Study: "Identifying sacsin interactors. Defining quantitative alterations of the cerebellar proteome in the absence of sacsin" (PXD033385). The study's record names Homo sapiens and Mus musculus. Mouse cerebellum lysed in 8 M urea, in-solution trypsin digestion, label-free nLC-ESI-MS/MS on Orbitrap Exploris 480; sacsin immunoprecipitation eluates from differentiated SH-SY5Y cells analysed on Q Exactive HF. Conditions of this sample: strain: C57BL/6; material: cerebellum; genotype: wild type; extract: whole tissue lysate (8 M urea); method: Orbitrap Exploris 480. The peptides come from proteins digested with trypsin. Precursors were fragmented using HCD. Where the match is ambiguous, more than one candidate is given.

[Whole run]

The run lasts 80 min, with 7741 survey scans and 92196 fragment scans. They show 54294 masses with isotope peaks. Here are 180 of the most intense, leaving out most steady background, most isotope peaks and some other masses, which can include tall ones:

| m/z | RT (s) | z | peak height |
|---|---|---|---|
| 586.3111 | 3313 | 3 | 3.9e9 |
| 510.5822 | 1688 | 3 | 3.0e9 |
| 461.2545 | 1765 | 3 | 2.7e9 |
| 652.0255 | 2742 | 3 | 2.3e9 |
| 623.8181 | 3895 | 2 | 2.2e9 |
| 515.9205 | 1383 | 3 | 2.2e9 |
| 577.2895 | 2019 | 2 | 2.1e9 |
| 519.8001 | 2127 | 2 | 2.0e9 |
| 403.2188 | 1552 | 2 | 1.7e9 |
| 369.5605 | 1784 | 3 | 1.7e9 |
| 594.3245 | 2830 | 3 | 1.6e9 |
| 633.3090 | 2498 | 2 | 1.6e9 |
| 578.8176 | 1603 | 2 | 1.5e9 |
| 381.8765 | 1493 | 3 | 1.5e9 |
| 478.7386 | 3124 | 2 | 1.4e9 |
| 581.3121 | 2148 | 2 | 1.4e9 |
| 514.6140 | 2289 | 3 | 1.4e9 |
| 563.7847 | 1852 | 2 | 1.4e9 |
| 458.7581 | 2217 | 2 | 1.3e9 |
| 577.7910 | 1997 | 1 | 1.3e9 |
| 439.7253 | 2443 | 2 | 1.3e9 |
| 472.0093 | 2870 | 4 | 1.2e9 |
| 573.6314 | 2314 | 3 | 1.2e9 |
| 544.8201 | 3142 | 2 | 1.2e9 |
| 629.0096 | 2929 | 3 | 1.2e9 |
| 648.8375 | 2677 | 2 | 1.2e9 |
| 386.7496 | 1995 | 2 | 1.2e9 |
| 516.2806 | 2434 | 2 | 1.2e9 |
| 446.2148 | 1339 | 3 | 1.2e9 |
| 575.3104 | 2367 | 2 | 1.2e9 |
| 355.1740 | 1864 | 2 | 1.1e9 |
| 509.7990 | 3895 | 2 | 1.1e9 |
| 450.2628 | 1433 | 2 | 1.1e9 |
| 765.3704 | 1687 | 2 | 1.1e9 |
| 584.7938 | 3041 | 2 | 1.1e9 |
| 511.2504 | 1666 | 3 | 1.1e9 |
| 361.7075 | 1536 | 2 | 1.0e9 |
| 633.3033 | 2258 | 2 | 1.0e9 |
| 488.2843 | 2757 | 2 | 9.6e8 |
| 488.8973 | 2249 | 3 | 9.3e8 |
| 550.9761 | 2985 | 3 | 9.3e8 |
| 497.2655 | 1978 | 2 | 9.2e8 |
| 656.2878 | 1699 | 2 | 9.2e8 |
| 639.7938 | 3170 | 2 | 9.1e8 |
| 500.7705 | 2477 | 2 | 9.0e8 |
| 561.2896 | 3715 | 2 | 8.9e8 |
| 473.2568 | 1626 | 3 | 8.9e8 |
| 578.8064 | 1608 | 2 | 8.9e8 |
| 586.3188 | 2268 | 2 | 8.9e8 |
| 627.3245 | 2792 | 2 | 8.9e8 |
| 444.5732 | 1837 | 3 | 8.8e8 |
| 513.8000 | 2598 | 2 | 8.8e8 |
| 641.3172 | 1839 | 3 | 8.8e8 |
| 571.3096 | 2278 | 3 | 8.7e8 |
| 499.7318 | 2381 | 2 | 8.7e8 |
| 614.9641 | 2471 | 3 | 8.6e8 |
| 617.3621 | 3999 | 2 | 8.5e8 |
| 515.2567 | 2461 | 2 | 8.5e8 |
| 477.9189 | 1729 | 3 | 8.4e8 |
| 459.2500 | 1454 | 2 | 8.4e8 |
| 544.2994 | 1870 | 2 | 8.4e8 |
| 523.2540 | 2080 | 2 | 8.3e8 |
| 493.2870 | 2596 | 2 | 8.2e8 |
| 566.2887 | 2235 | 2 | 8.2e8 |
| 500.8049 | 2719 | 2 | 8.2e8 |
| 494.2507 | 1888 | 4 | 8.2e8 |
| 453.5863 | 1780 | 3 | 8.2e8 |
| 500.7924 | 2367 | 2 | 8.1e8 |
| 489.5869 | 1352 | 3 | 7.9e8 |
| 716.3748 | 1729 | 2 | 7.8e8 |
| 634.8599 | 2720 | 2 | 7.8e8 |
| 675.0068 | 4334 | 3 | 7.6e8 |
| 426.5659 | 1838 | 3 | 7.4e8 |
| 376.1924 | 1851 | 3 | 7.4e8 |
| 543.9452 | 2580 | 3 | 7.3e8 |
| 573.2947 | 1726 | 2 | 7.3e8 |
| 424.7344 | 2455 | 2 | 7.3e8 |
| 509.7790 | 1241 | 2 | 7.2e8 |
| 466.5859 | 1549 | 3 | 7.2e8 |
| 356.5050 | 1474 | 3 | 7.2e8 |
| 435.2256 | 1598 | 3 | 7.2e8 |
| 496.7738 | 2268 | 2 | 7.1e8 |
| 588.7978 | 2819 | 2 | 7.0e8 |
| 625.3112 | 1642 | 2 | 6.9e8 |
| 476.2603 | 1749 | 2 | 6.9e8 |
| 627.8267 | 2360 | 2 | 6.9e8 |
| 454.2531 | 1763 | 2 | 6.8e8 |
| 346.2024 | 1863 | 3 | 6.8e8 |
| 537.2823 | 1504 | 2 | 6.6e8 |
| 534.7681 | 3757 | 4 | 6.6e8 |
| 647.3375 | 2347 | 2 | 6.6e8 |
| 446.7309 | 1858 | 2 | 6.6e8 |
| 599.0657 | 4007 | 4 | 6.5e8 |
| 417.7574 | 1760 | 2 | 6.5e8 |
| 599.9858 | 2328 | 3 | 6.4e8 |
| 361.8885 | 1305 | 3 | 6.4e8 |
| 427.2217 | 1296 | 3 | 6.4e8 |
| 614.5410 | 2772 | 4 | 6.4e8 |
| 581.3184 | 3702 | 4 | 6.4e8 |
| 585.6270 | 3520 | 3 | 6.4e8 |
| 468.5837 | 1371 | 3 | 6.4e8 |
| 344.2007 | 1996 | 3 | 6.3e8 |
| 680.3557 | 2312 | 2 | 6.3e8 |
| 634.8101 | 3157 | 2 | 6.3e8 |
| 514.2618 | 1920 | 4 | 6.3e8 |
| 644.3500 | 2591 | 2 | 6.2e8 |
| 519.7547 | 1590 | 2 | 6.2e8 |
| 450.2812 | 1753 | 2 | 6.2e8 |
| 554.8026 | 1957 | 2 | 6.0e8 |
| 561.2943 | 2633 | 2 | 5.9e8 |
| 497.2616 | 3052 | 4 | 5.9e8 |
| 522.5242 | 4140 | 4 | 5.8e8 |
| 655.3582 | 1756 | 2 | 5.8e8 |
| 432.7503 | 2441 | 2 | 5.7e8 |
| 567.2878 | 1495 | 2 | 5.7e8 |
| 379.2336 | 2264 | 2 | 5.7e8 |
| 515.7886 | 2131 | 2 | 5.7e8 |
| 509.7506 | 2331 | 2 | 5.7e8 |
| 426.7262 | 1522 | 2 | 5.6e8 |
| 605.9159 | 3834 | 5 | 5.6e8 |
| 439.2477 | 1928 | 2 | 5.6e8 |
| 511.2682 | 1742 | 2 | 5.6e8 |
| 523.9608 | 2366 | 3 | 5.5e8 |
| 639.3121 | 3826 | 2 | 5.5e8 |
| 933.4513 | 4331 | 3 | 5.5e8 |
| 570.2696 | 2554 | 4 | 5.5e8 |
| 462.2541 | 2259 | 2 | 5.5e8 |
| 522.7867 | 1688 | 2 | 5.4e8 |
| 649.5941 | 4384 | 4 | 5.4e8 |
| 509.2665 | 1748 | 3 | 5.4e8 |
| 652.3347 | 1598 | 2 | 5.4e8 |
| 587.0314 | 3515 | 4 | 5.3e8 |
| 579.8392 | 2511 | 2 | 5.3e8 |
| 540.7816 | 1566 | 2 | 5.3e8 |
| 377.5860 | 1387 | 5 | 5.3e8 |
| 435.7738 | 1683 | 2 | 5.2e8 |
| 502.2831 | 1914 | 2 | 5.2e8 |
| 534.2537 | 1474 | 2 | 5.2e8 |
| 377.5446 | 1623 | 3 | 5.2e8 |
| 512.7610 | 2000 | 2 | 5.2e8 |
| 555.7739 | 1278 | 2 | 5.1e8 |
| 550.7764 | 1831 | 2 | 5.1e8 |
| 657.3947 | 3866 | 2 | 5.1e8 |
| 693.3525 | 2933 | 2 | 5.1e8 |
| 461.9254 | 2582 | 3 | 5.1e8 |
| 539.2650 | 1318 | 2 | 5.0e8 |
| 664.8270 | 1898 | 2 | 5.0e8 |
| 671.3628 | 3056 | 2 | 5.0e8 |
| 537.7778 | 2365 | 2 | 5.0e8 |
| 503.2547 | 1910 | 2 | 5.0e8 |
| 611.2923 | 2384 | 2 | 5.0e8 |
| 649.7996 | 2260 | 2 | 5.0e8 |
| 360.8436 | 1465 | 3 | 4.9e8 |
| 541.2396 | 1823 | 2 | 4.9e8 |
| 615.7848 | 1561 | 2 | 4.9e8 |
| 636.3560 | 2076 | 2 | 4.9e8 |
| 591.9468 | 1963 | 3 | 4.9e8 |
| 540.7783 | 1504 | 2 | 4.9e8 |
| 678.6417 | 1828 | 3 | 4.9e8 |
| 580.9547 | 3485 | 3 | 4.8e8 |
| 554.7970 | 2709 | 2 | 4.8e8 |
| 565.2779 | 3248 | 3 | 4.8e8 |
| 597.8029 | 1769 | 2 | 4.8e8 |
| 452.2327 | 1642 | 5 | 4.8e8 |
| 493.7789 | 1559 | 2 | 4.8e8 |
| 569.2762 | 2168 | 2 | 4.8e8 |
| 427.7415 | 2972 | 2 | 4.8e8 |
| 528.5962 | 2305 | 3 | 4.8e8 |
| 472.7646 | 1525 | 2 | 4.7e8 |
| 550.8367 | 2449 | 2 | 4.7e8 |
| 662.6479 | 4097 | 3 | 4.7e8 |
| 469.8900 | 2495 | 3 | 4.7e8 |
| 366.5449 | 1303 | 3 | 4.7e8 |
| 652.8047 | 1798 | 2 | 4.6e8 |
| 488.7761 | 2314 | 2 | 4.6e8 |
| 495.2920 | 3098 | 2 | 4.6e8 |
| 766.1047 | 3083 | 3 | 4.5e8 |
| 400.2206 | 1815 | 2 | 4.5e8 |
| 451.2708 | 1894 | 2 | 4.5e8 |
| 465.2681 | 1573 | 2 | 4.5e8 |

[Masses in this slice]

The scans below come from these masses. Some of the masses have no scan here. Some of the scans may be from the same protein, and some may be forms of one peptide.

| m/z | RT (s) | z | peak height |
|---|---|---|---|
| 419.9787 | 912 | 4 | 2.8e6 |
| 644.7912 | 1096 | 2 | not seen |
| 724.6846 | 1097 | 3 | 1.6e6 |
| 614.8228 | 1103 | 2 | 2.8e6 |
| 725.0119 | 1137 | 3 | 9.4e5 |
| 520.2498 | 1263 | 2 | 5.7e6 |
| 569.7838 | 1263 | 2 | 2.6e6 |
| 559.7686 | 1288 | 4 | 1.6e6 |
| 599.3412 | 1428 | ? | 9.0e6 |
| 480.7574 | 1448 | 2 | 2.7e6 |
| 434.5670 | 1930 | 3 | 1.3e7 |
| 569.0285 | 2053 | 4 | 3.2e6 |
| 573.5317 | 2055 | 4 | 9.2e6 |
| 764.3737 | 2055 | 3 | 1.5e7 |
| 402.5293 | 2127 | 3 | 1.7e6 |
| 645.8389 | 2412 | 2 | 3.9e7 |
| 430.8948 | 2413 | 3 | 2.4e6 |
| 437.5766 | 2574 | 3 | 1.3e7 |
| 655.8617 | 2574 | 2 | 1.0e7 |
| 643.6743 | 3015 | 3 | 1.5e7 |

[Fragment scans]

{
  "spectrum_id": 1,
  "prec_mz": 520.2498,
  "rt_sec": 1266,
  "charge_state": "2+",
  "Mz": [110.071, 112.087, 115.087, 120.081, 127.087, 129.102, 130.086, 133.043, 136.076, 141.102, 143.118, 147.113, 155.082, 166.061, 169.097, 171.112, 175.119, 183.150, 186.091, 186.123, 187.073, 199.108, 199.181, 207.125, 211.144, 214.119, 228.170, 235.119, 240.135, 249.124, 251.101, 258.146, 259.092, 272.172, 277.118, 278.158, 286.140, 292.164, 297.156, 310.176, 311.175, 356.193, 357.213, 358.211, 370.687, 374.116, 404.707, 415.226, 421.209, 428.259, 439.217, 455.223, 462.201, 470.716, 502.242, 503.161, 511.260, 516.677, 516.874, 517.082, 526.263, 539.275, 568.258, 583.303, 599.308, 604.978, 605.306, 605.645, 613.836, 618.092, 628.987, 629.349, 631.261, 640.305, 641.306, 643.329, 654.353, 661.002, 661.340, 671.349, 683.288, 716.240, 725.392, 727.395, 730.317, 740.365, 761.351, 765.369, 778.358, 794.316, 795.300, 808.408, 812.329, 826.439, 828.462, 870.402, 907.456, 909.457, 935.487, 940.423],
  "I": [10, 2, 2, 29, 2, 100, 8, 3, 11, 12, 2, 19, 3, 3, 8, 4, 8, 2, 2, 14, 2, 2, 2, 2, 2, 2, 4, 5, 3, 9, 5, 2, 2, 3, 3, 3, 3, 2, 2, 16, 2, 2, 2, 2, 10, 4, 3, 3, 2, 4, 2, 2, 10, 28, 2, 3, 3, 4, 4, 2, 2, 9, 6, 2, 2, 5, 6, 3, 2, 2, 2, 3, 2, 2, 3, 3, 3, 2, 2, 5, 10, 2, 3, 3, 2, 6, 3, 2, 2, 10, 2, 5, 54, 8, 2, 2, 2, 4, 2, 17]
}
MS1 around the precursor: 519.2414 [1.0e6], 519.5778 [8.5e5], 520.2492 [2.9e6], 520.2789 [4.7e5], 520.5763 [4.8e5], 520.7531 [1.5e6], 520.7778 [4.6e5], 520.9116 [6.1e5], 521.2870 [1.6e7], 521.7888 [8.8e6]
Ranking:
1) VKEDEEYK 99%
Source protein: Acetyl-CoA acetyltransferase, mitochondrial (Acat1, Q8QZT1)
Identified fragments:
- y1-H2O, 129.102
- y1-NH3, 130.086
- Y immonium, 136.076
- y1, 147.113
- b2-NH3, 211.144
- b2, 228.170
- y2-H2O, 292.164
- y2, 310.176
- b3, 357.213
- int. EDE, 374.116
- y3-H2O, 421.209
- y3, 439.217
- y7-NH3^2, 462.201
- y7^2, 470.716
- int. EDEE, 503.161
- y4, 568.258
- y5, 683.288
- b6, 730.317
- y6-H2O, 794.316
- y6-NH3, 795.300
- y6, 812.329
- y7, 940.423

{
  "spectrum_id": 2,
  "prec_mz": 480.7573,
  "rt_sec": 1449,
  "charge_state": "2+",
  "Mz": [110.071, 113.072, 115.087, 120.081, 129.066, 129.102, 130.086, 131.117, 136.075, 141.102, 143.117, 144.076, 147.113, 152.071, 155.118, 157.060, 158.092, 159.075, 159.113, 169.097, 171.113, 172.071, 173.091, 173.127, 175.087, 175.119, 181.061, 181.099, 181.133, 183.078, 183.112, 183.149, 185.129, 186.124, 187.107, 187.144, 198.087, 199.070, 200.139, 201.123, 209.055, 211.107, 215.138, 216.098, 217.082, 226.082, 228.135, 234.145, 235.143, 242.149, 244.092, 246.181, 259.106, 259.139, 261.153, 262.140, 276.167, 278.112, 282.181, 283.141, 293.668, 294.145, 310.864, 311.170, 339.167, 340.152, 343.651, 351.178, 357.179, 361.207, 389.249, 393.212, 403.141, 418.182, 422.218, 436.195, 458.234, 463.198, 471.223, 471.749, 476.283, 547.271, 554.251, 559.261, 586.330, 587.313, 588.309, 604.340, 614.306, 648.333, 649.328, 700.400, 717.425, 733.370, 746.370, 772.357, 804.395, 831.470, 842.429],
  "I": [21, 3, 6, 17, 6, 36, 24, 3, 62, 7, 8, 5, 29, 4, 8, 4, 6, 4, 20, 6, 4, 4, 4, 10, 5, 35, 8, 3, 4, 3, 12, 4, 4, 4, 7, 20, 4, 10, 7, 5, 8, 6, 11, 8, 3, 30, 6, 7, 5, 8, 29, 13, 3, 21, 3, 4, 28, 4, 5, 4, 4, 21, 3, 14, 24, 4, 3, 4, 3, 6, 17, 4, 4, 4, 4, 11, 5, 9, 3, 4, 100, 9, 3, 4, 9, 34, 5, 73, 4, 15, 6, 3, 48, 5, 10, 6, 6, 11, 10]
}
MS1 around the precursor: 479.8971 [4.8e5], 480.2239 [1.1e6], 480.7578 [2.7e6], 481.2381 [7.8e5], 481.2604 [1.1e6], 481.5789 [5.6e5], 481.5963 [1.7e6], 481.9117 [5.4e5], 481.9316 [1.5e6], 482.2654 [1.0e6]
Ranking:
1) ENLQSITR 99%
Source protein: Regulator of G-protein signaling 3 (Rgs3, Q9DC04)
Identified fragments:
- y1-NH3, 158.092
- int. SI-CO, 173.127
- y1, 175.119
- int. SI-H2O, 183.112
- int. IT-CO, 187.144
- int. NL-CO, 200.139
- int. SI, 201.123
- int. IT, 215.138
- a2, 216.098
- b2-H2O, 226.082
- int. NL, 228.135
- int. LQ, 242.149
- b2, 244.092
- y2-NH3, 259.139
- y2, 276.167
- y5-H2O^2, 293.668
- b3-H2O, 339.167
- b3-NH3, 340.152
- b3, 357.179
- y3, 389.249
- parent-H2O^2, 471.749
- y4, 476.283
- b5-H2O, 554.251
- y5-H2O, 586.330
- y5-NH3, 587.313
- y5, 604.340
- y6-NH3, 700.400
- y6, 717.425
- y7, 831.470

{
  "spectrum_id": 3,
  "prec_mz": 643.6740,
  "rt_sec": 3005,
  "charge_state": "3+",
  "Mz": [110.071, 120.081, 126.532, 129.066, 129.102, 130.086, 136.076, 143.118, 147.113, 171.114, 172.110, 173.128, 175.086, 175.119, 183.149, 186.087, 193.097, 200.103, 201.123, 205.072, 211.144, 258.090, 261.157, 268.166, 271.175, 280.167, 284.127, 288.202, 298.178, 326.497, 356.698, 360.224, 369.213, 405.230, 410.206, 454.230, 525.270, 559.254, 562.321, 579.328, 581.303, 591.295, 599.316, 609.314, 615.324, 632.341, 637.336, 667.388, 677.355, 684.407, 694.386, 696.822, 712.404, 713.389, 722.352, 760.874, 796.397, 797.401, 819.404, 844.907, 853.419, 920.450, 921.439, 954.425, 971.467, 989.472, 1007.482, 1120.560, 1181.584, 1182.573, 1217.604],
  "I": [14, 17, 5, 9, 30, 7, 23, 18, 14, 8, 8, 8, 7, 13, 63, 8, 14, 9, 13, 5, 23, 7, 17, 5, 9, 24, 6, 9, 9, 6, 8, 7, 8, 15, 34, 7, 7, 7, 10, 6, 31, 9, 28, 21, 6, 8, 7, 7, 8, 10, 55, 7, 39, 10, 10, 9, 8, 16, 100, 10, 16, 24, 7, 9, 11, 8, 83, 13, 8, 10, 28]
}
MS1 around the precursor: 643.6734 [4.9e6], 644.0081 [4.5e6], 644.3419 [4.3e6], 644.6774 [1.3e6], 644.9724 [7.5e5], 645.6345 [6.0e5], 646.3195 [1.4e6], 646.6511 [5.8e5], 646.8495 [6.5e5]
Ranking:
1) QATLGAGLPISTPC(cam)TTVNK 99%
Source protein: Acetyl-CoA acetyltransferase, mitochondrial (Acat1, Q8QZT1)
Identified fragments:
- int. GA, 129.066
- y1-H2O, 129.102
- y1-NH3, 130.086
- int. LG-CO, 143.118
- y1, 147.113
- int. LG, 171.114
- a2, 172.110
- int. IS-CO, 173.128
- int. LP-CO, 183.149
- int. GAG, 186.087
- b2, 200.103
- int. IS, 201.123
- int. LP, 211.144
- int. PC(cam), 258.090
- y2, 261.157
- int. GLP, 268.166
- int. PIS-H2O, 280.167
- b3-NH3, 284.127
- int. PIS, 298.178
- y3, 360.224
- y7^2, 410.206
- b5-NH3, 454.230
- b6-NH3, 525.270
- int. PC(cam)TTV, 559.254
- y5, 562.321
- b7-H2O, 581.303
- b7, 599.316
- y11^2, 609.314
- a8, 684.407
- b8-H2O, 694.386
- b8, 712.404
- y6, 722.352
- y7, 819.404
- y8, 920.450
- y9-H2O, 989.472
- y9, 1007.482
- y10, 1120.560

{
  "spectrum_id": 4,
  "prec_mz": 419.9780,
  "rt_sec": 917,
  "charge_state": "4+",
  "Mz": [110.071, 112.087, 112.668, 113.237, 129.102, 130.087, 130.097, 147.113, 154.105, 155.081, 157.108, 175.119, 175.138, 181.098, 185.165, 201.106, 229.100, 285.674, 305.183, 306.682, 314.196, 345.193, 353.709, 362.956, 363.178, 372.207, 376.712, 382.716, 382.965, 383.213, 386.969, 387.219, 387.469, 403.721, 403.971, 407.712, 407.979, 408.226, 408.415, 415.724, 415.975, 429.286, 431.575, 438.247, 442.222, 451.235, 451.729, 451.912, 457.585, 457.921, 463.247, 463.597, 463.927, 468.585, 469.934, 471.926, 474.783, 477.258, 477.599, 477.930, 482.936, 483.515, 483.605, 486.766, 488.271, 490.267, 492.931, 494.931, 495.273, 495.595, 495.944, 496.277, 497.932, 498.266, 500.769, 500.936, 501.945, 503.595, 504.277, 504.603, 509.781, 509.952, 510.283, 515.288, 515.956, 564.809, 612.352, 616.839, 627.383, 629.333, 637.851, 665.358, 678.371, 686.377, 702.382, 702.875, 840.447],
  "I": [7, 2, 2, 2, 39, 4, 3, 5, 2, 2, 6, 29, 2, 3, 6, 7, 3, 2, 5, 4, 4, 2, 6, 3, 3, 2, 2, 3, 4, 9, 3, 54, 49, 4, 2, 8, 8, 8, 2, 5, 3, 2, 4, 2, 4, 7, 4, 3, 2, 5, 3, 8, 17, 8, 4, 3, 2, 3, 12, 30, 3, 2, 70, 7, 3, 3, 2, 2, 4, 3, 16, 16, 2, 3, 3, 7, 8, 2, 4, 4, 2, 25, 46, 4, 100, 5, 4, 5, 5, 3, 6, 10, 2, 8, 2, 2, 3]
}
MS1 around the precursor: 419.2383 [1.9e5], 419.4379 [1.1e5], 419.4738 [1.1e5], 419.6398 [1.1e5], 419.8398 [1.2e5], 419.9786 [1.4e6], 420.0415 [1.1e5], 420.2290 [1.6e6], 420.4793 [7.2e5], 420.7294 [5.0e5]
Ranking: no peptide assigned

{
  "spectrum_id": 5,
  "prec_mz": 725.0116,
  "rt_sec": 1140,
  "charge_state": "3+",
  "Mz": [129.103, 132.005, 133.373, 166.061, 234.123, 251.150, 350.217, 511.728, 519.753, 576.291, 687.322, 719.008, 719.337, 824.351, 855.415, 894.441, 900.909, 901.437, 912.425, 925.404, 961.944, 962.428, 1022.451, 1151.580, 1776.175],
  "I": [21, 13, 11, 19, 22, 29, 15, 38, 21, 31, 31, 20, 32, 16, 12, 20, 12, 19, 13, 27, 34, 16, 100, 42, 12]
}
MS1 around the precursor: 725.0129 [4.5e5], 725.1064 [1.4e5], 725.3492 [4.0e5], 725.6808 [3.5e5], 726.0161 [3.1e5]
Ranking:
1) IHVDRGSEEKPTQEN(deam)NYR 50%
2) IHVDRGSEEKPTQ(deam)ENNYR 20%
3) IHVDRGSEEKPTQENN(deam)YR 15%
Source protein: Sodium-dependent phosphate transporter 2 (Slc20a2, Q80UP8)
Identified fragments, assuming the first:
- b2, 251.150
- b3, 350.217
- y8^2, 511.728
- b10^2, 576.291
- y17^3, 687.322
- parent-H2O^3, 719.008
- parent-NH3^3, 719.337
- y6, 824.351
- b8, 894.441
- y7, 925.404
- y16^2, 961.944
- y8, 1022.451
- b10, 1151.580

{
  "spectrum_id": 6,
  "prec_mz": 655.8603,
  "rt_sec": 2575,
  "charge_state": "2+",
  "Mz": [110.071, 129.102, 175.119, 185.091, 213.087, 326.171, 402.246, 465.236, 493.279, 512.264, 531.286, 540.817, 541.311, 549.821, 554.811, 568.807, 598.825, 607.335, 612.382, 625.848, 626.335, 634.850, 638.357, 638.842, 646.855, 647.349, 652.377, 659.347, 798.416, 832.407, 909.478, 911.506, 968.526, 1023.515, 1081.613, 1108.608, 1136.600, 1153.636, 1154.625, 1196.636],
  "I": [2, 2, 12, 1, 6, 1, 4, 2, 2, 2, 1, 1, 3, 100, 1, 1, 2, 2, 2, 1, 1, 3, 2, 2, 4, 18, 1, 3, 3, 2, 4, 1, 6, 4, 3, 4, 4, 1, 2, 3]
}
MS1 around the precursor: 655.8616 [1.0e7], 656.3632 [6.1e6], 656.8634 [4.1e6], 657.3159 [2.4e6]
Ranking:
1) PDLGLRQENIR 99%
Source protein: Pyruvate carboxylase, mitochondrial (Pc, Q05920)
Identified fragments:
- y1, 175.119
- a2, 185.091
- b2, 213.087
- b3, 326.171
- y3, 402.246
- y8^2, 493.279
- b9^2, 512.264
- y4, 531.286
- y9-H2O^2, 540.817
- y9-NH3^2, 541.311
- y9^2, 549.821
- b10^2, 568.807
- y10-NH3^2, 598.825
- y10^2, 607.335
- parent-H2O^2, 646.855
- parent-NH3^2, 647.349
- b6, 652.377
- y5, 659.347
- y6-NH3, 798.416
- b8, 909.478
- y7-NH3, 911.506
- y8-NH3, 968.526
- b9, 1023.515
- y9-NH3, 1081.613
- a10, 1108.608
- b10, 1136.600
- y10-NH3, 1196.636

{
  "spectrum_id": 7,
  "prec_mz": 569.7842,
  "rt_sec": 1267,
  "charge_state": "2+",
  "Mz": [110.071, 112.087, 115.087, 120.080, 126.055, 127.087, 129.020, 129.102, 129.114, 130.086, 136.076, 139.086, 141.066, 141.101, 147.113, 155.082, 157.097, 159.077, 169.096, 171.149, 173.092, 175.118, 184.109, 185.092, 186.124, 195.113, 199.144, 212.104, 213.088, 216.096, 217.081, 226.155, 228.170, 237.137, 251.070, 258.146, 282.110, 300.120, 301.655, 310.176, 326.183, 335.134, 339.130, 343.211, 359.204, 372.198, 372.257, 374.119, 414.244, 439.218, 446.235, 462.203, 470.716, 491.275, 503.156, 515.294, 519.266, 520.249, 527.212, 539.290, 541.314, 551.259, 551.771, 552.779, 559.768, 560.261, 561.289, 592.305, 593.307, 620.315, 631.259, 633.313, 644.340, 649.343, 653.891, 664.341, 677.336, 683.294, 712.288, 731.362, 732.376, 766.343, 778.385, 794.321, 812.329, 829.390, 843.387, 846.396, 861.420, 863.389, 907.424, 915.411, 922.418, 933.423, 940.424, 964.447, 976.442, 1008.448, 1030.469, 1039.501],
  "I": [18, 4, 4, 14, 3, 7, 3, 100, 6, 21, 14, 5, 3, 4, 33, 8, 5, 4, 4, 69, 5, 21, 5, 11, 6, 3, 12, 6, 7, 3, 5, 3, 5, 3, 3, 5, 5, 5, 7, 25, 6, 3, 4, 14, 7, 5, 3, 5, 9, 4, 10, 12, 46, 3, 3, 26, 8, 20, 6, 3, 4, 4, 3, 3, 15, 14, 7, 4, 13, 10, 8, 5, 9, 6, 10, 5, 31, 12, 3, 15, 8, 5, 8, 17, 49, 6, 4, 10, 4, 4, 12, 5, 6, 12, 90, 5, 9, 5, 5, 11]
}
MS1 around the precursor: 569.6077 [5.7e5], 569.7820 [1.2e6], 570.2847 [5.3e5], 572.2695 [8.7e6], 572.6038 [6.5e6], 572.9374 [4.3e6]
Against scan 1, this peptide measures about 99.07 Da heavier. The two peak together, so the shorter may have broken off the longer in the ion source. The peaks in common include scan 1's y1, y2, y3, y5, y6, y7 and y7^2. Moved by the same mass: scan 1's b6 to 829.390 (b7 here).
Ranking:
1) VVKEDEEYK 99%
Source protein: Acetyl-CoA acetyltransferase, mitochondrial (Acat1, Q8QZT1)
Identified fragments:
- y1-H2O, 129.102
- y1-NH3, 130.086
- Y immonium, 136.076
- y1, 147.113
- a2, 171.149
- b2, 199.144
- y2, 310.176
- int. EDE, 374.119
- y3, 439.218
- y7-NH3^2, 462.203
- y7^2, 470.716
- y8^2, 520.249
- y5, 683.294
- y6-H2O, 794.321
- y6, 812.329
- b7, 829.390
- y7-H2O, 922.418
- y7, 940.424
- y8, 1039.501

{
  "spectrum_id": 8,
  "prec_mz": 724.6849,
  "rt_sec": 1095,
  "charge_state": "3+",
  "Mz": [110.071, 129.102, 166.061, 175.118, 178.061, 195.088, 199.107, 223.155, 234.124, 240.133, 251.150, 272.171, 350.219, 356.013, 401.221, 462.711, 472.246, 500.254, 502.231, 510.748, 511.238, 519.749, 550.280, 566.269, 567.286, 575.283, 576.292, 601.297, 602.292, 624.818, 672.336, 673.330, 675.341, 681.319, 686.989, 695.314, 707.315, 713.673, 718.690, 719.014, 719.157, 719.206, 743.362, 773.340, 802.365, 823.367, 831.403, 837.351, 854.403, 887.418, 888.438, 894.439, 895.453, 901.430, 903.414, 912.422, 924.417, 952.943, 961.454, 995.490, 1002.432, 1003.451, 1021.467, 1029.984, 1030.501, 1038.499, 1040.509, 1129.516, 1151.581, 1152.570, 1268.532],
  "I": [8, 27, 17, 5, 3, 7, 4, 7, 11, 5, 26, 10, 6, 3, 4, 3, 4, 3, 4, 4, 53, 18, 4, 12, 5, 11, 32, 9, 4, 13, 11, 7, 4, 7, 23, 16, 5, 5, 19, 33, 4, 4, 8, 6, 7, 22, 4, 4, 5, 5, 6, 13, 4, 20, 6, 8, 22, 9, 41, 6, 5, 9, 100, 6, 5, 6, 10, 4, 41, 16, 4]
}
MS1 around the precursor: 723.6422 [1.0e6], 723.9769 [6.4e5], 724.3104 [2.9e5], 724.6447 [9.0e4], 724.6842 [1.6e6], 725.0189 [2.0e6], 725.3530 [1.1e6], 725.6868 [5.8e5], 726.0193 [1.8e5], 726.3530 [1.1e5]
Ranking:
1) IHVDRGSEEKPTQENNYR 99%
Source protein: Sodium-dependent phosphate transporter 2 (Slc20a2, Q80UP8)
Identified fragments:
- H immonium, 110.071
- y1, 175.118
- int. PT, 199.107
- a2, 223.155
- b2, 251.150
- b3, 350.219
- y7^2, 462.711
- y8-H2O^2, 502.231
- y8^2, 511.238
- y4, 566.269
- b10-H2O^2, 567.286
- y9^2, 575.283
- b10^2, 576.292
- b11^2, 624.818
- b12^2, 675.341
- y17^3, 686.989
- y5, 695.314
- parent-H2O^3, 718.690
- parent-NH3^3, 719.014
- y6, 823.367
- y14^2, 854.403
- b8, 894.439
- y15-NH3^2, 903.414
- y7, 924.417
- y16-NH3^2, 952.943
- y16^2, 961.454
- y8-H2O, 1003.451
- y8, 1021.467
- y17^2, 1029.984
- b10, 1151.581

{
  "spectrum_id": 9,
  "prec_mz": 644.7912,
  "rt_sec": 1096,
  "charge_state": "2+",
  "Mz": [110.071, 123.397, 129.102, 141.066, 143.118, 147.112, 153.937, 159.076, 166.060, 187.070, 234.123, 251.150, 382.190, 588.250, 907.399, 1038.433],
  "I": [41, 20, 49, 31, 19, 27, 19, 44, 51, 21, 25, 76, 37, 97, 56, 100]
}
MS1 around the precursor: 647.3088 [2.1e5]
Ranking:
1) IHMGNCAENTAK 90%
Source protein: Acetyl-CoA acetyltransferase, mitochondrial (Acat1, Q8QZT1)
Identified fragments:
- H immonium, 110.071
- y1-H2O, 129.102
- y1, 147.112
- b2, 251.150
- b3, 382.190
- y11^2, 588.250
- y9, 907.399
- y10, 1038.433

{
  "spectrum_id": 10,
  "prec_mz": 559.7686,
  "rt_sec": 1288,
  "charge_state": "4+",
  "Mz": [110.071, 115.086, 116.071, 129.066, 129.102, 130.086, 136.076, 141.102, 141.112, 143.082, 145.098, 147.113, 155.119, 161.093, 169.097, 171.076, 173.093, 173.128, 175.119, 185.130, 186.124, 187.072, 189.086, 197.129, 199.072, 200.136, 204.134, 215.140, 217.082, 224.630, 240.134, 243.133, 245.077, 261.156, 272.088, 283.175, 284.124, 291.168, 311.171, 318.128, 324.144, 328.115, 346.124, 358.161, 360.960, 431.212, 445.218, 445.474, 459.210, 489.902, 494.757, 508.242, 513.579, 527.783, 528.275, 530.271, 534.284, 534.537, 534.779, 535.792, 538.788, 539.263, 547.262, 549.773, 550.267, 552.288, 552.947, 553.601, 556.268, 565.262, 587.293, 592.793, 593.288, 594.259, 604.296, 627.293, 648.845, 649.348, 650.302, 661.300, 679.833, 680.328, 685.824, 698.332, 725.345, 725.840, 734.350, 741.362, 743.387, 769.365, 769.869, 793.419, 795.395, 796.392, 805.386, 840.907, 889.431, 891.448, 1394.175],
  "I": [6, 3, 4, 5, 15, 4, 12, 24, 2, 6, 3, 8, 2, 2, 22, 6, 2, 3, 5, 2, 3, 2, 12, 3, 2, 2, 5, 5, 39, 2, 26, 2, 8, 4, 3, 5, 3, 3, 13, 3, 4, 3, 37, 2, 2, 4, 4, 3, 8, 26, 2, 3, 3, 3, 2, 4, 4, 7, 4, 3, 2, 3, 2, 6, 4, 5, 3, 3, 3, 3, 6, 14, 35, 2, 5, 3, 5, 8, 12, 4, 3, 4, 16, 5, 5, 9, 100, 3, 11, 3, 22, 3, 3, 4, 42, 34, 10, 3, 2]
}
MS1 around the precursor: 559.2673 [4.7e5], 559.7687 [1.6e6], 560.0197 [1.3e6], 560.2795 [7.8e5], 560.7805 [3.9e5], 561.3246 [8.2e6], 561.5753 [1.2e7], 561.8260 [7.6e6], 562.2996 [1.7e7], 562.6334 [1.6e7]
Ranking:
1) TDELPAAAPADSAREHGSQAGGK 99%
Source protein: Clustered mitochondria protein homolog (Cluh, A0A0R4J140)
Identified fragments:
- H immonium, 110.071
- int. AA-CO, 115.086
- int. AG, 129.066
- y1-H2O, 129.102
- y1-NH3, 130.086
- int. PA-CO, 141.102
- int. AA, 143.082
- y1, 147.113
- int. PA, 169.097
- y2-H2O, 186.124
- int. AD, 187.072
- a2, 189.086
- b2-H2O, 199.072
- y2, 204.134
- int. EL-CO, 215.140
- b2, 217.082
- int. PAA, 240.134
- int. EL, 243.133
- int. DE, 245.077
- y3, 261.156
- int. PAD, 284.124
- int. PAAA, 311.171
- a3, 318.128
- b3-H2O, 328.115
- b3, 346.124
- int. DEL, 358.161
- a4, 431.212
- b4, 459.210
- y15^3, 489.902
- y16^3, 513.579
- b5, 556.268
- y12^2, 592.793
- y19^3, 593.288
- y7, 604.296
- b6, 627.293
- y13^2, 650.302
- b7-H2O, 680.328
- y14^2, 685.824
- b7, 698.332
- y15-H2O^2, 725.345
- y15-NH3^2, 725.840
- y15^2, 734.350
- y8, 741.362
- b8, 769.365
- y16^2, 769.869
- y17-H2O^2, 796.392
- y17^2, 805.386
- y18^2, 840.907
- y19^2, 889.431

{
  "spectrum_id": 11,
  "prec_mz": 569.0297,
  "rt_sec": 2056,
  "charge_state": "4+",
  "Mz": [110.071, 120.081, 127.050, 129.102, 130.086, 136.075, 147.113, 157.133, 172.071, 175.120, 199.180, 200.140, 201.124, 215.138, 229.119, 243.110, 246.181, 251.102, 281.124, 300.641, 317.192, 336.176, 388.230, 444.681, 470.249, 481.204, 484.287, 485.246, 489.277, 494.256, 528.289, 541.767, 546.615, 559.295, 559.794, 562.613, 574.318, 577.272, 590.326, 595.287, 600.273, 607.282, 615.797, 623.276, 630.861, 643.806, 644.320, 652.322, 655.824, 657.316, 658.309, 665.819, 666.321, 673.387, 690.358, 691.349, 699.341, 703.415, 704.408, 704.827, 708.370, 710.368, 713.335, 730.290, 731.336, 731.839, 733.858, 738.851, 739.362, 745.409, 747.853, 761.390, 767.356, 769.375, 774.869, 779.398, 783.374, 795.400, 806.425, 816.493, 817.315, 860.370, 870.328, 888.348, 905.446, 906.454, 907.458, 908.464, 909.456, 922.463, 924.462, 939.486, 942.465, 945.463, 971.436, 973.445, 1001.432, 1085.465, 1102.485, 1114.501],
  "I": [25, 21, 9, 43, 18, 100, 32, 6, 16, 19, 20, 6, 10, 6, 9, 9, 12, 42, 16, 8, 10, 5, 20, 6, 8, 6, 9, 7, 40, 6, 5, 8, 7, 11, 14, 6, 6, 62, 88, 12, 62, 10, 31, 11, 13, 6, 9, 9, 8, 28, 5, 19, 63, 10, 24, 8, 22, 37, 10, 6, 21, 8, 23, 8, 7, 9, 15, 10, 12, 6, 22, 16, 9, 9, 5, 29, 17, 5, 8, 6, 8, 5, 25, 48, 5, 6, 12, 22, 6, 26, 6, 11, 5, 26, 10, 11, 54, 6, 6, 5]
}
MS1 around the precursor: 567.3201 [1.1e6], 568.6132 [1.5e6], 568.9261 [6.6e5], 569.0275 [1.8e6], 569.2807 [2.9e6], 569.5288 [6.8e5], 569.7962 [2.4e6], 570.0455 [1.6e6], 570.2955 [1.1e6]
Ranking:
1) KMNISRQEQDTYALSSYT(-h2o)R 20%
2) KMNISRQEQDTYALSS(-h2o)YTR 10%
3) KMNISRQEQDTYALS(-h2o)SYTR 10%
Source protein: Acetyl-CoA acetyltransferase, mitochondrial (Acat1, Q8QZT1), if the peptide is right
Identified fragments, assuming the first:
- Y immonium, 136.075
- y1, 175.120
- b4-NH3, 470.249
- b8-H2O^2, 485.246
- b8^2, 494.256
- y5-H2O, 577.272
- y5, 595.287
- b10-NH3^2, 607.282
- b10^2, 615.797
- y11^2, 643.806
- b11-H2O^2, 657.316
- b11^2, 666.321
- y6-H2O, 690.358
- y6-NH3, 691.349
- y6, 708.370
- b12-H2O^2, 738.851
- b12^2, 747.853
- y7-H2O, 761.390
- b13-NH3^2, 774.869
- y7, 779.398
- b13^2, 783.374
- y8-H2O, 924.462
- y8, 942.465

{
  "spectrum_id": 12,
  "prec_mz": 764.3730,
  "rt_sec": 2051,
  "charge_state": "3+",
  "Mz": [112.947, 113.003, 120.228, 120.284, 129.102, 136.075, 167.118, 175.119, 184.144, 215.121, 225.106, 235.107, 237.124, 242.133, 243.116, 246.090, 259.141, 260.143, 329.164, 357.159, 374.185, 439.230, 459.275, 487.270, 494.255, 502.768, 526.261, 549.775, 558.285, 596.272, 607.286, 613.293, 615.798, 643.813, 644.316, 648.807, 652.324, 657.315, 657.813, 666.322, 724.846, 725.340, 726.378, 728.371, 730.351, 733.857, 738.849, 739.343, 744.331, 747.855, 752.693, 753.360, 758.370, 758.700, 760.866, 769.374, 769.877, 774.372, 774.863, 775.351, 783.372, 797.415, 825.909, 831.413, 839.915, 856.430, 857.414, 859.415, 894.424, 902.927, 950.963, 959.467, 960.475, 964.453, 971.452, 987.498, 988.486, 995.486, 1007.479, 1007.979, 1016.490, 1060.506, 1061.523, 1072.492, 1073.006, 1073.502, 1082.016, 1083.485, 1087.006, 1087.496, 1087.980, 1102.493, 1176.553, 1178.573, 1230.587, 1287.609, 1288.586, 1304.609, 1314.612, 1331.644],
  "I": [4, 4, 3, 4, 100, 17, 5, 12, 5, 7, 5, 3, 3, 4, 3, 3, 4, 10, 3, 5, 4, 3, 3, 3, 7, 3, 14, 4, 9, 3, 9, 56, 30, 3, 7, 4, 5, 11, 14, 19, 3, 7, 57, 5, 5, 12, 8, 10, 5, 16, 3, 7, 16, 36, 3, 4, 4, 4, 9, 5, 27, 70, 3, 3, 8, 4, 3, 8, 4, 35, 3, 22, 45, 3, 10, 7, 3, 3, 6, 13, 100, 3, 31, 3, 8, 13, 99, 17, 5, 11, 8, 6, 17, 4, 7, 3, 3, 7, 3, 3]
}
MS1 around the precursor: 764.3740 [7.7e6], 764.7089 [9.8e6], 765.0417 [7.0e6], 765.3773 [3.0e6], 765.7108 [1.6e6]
Ranking:
1) KMNISRQEQDTYALSSYTR 99%
Source protein: Acetyl-CoA acetyltransferase, mitochondrial (Acat1, Q8QZT1)
Identified fragments:
- Y immonium, 136.075
- y1, 175.119
- int. YA, 235.107
- b2-H2O, 242.133
- b2-NH3, 243.116
- int. MN, 246.090
- y2-NH3, 259.141
- b2, 260.143
- b3-NH3, 357.159
- b3, 374.185
- y3, 439.230
- a4, 459.275
- b4, 487.270
- b8^2, 494.255
- y4, 526.261
- b9-NH3^2, 549.775
- b9^2, 558.285
- y5-NH3, 596.272
- b10-NH3^2, 607.286
- y5, 613.293
- b10^2, 615.798
- b11-H2O^2, 657.315
- b11-NH3^2, 657.813
- b11^2, 666.322
- y6, 726.378
- b12-H2O^2, 738.849
- b12-NH3^2, 739.343
- b12^2, 747.855
- parent-H2O^3, 758.370
- parent-NH3^3, 758.700
- b13-H2O^2, 774.372
- b13-NH3^2, 774.863
- b13^2, 783.372
- y7, 797.415
- b14^2, 839.915
- y14^2, 859.415
- y15^2, 902.927
- y16-NH3^2, 950.963
- y16^2, 959.467
- y8, 960.475
- b8, 987.498
- y17-H2O^2, 1007.479
- y17-NH3^2, 1007.979
- y17^2, 1016.490
- y9, 1061.523
- y18-H2O^2, 1073.006
- y18-NH3^2, 1073.502
- y18^2, 1082.016
- y10, 1176.553
- b10, 1230.587
- y11, 1304.609
- b11-NH3, 1314.612
- b11, 1331.644

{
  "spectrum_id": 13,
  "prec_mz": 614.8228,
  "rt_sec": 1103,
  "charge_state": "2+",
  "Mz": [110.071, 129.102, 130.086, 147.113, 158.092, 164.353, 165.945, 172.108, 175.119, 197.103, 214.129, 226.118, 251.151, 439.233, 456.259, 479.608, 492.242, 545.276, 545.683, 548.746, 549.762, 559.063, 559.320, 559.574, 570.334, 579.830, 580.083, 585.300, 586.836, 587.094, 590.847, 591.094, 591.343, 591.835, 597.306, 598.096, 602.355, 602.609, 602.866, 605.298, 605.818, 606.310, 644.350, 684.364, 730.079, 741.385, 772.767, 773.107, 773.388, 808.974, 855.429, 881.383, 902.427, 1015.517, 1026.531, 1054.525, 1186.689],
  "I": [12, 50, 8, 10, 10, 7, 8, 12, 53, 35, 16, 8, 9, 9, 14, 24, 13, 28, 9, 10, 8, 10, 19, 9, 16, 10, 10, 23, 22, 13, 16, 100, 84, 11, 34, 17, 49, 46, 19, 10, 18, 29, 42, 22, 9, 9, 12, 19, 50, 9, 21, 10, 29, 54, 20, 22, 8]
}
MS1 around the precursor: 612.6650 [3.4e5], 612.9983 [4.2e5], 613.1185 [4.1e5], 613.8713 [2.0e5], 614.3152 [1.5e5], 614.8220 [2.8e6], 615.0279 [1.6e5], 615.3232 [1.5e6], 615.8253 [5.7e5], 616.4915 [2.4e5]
Ranking:
1) GRLEEVGNQAR 99%
Source protein: Apolipoprotein E (Apoe, P08226)
Identified fragments:
- y1-NH3, 158.092
- y1, 175.119
- b2-NH3, 197.103
- b2, 214.129
- b4-NH3, 439.233
- b4, 456.259
- b9^2, 492.242
- y5, 545.276
- b5, 585.300
- parent-H2O^2, 605.818
- parent-NH3^2, 606.310
- y6, 644.350
- b6, 684.364
- b7, 741.385
- y7, 773.388
- b8, 855.429
- y8, 902.427
- y9, 1015.517
- a10, 1026.531
- b10, 1054.525

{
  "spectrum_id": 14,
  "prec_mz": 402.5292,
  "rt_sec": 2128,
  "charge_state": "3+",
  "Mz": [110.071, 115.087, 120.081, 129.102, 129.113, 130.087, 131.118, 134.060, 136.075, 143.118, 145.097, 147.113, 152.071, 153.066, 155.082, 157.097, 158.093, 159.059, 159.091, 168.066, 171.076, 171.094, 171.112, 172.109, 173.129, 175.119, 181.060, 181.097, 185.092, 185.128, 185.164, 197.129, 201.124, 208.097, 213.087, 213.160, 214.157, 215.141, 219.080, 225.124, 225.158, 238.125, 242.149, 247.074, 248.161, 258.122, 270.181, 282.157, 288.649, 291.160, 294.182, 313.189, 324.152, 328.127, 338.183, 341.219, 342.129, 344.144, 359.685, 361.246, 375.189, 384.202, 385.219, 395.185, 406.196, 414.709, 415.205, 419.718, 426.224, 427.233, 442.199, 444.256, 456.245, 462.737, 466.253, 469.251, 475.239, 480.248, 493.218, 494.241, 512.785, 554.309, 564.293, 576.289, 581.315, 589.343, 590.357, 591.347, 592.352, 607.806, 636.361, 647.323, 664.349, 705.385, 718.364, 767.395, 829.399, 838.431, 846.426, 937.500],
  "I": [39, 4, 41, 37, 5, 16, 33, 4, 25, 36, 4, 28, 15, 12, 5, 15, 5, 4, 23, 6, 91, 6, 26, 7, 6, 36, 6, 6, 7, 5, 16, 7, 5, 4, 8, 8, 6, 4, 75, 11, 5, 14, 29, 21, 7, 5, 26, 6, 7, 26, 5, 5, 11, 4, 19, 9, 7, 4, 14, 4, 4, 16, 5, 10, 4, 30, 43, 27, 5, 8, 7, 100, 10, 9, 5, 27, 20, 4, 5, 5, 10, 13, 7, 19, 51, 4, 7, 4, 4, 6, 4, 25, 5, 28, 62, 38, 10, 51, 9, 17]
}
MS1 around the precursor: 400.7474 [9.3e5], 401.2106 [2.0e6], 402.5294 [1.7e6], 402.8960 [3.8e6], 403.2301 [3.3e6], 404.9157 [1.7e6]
Ranking:
1) DMLQAATHYR 99%
Source protein: Nuclear pore complex protein Nup133 (Nup133, Q8R0G9)
Identified fragments:
- H immonium, 110.071
- R immonium, 129.113
- Y immonium, 136.075
- y1-NH3, 158.093
- y1, 175.119
- a2, 219.080
- y3^2, 238.125
- b2, 247.074
- y4^2, 288.649
- int. LQA, 313.189
- y2, 338.183
- y6^2, 359.685
- y7-H2O^2, 414.709
- y7-NH3^2, 415.205
- y3, 475.239
- y4, 576.289
- y5, 647.323
- y6, 718.364
- y7-NH3, 829.399
- y7, 846.426

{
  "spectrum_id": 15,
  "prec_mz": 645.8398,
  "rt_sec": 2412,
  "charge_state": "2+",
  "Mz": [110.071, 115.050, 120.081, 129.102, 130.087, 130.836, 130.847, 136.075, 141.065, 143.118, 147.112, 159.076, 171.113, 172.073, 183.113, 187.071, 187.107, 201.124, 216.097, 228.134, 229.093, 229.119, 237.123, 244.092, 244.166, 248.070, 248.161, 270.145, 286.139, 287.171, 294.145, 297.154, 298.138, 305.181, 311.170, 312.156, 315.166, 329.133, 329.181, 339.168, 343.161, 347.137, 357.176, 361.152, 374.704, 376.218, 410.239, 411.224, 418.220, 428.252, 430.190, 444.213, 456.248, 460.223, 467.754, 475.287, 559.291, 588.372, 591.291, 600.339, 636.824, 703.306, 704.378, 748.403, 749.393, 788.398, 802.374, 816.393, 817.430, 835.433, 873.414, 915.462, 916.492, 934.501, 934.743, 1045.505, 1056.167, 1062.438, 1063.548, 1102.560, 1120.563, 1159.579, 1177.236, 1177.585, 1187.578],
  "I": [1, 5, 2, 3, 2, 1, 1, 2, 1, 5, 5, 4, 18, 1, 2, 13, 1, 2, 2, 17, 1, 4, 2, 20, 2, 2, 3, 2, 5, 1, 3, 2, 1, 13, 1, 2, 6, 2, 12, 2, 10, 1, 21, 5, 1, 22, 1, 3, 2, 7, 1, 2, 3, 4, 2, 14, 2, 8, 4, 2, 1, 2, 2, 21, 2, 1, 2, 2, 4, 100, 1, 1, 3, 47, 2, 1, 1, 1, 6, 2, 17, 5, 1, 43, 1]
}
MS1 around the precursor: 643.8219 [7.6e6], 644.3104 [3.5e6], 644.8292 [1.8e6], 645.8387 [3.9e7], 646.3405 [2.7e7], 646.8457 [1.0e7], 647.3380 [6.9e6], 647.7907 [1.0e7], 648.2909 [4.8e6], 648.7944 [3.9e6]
Ranking:
1) LGGEVSC(cam)LVAGTK 99%
Source protein: Electron transfer flavoprotein subunit alpha, mitochondrial (Etfa, Q99LC5)
Identified fragments:
- int. GG, 115.050
- y1-H2O, 129.102
- y1-NH3, 130.087
- int. GT-H2O, 141.065
- a2, 143.118
- y1, 147.112
- int. GT, 159.076
- b2, 171.113
- int. GE, 187.071
- int. VS, 187.107
- int. EV-CO, 201.124
- b3, 228.134
- int. EV, 229.119
- int. GGE, 244.092
- int. SC(cam), 248.070
- y2, 248.161
- int. GEV, 286.139
- y3-H2O, 287.171
- y3, 305.181
- a4, 329.181
- b4-H2O, 339.168
- int. GGEV, 343.161
- int. VSC(cam), 347.137
- b4, 357.176
- int. SC(cam)L, 361.152
- y7^2, 374.704
- y4, 376.218
- y8^2, 418.220
- a5, 428.252
- b5, 456.248
- int. VSC(cam)L, 460.223
- y9^2, 467.754
- y5, 475.287
- y6, 588.372
- b7, 703.306
- y7, 748.403
- a8, 788.398
- b8, 816.393
- y8-H2O, 817.430
- y8, 835.433
- b9, 915.462
- y9-H2O, 916.492
- y9, 934.501
- y10, 1063.548
- y11-H2O, 1102.560
- y11, 1120.563
- y12-H2O, 1159.579
- y12, 1177.585

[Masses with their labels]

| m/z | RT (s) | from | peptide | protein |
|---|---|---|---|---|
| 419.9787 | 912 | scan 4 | unlabelled | - |
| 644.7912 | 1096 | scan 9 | IHMGNCAENTAK | Acat1 |
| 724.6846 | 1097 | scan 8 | IHVDRGSEEKPTQENNYR | Slc20a2 |
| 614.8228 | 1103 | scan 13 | GRLEEVGNQAR | Apoe |
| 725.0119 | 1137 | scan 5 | IHVDRGSEEKPTQEN(deam)NYR (site uncertain) | Slc20a2 |
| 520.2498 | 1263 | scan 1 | VKEDEEYK | Acat1 |
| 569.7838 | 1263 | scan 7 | VVKEDEEYK | Acat1 |
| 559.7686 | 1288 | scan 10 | TDELPAAAPADSAREHGSQAGGK | Cluh |
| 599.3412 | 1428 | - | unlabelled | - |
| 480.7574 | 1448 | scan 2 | ENLQSITR | Rgs3 |
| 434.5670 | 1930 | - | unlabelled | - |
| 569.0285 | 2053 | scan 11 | KMNISRQEQDTYALSSYT(-h2o)R (only a guess) | Acat1, if the peptide is right |
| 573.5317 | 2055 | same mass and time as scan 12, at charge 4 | KMNISRQEQDTYALSSYTR | Acat1 |
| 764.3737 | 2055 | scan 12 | KMNISRQEQDTYALSSYTR | Acat1 |
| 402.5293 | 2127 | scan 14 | DMLQAATHYR | Nup133 |
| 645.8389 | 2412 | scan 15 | LGGEVSC(cam)LVAGTK | Etfa |
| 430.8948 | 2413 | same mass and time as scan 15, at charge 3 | LGGEVSC(cam)LVAGTK | Etfa |
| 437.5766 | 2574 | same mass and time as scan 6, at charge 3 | PDLGLRQENIR | Pc |
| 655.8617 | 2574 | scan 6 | PDLGLRQENIR | Pc |
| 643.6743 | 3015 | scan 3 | QATLGAGLPISTPC(cam)TTVNK | Acat1 |

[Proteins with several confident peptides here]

- Scans 1, 3, 7, 9 and 12: 5 peptides of Acetyl-CoA acetyltransferase, mitochondrial (Acat1, Q8QZT1). These scans cover residues 103-121, 188-218 and 246-254 of its 424 residues. Scan 11 may belong here too.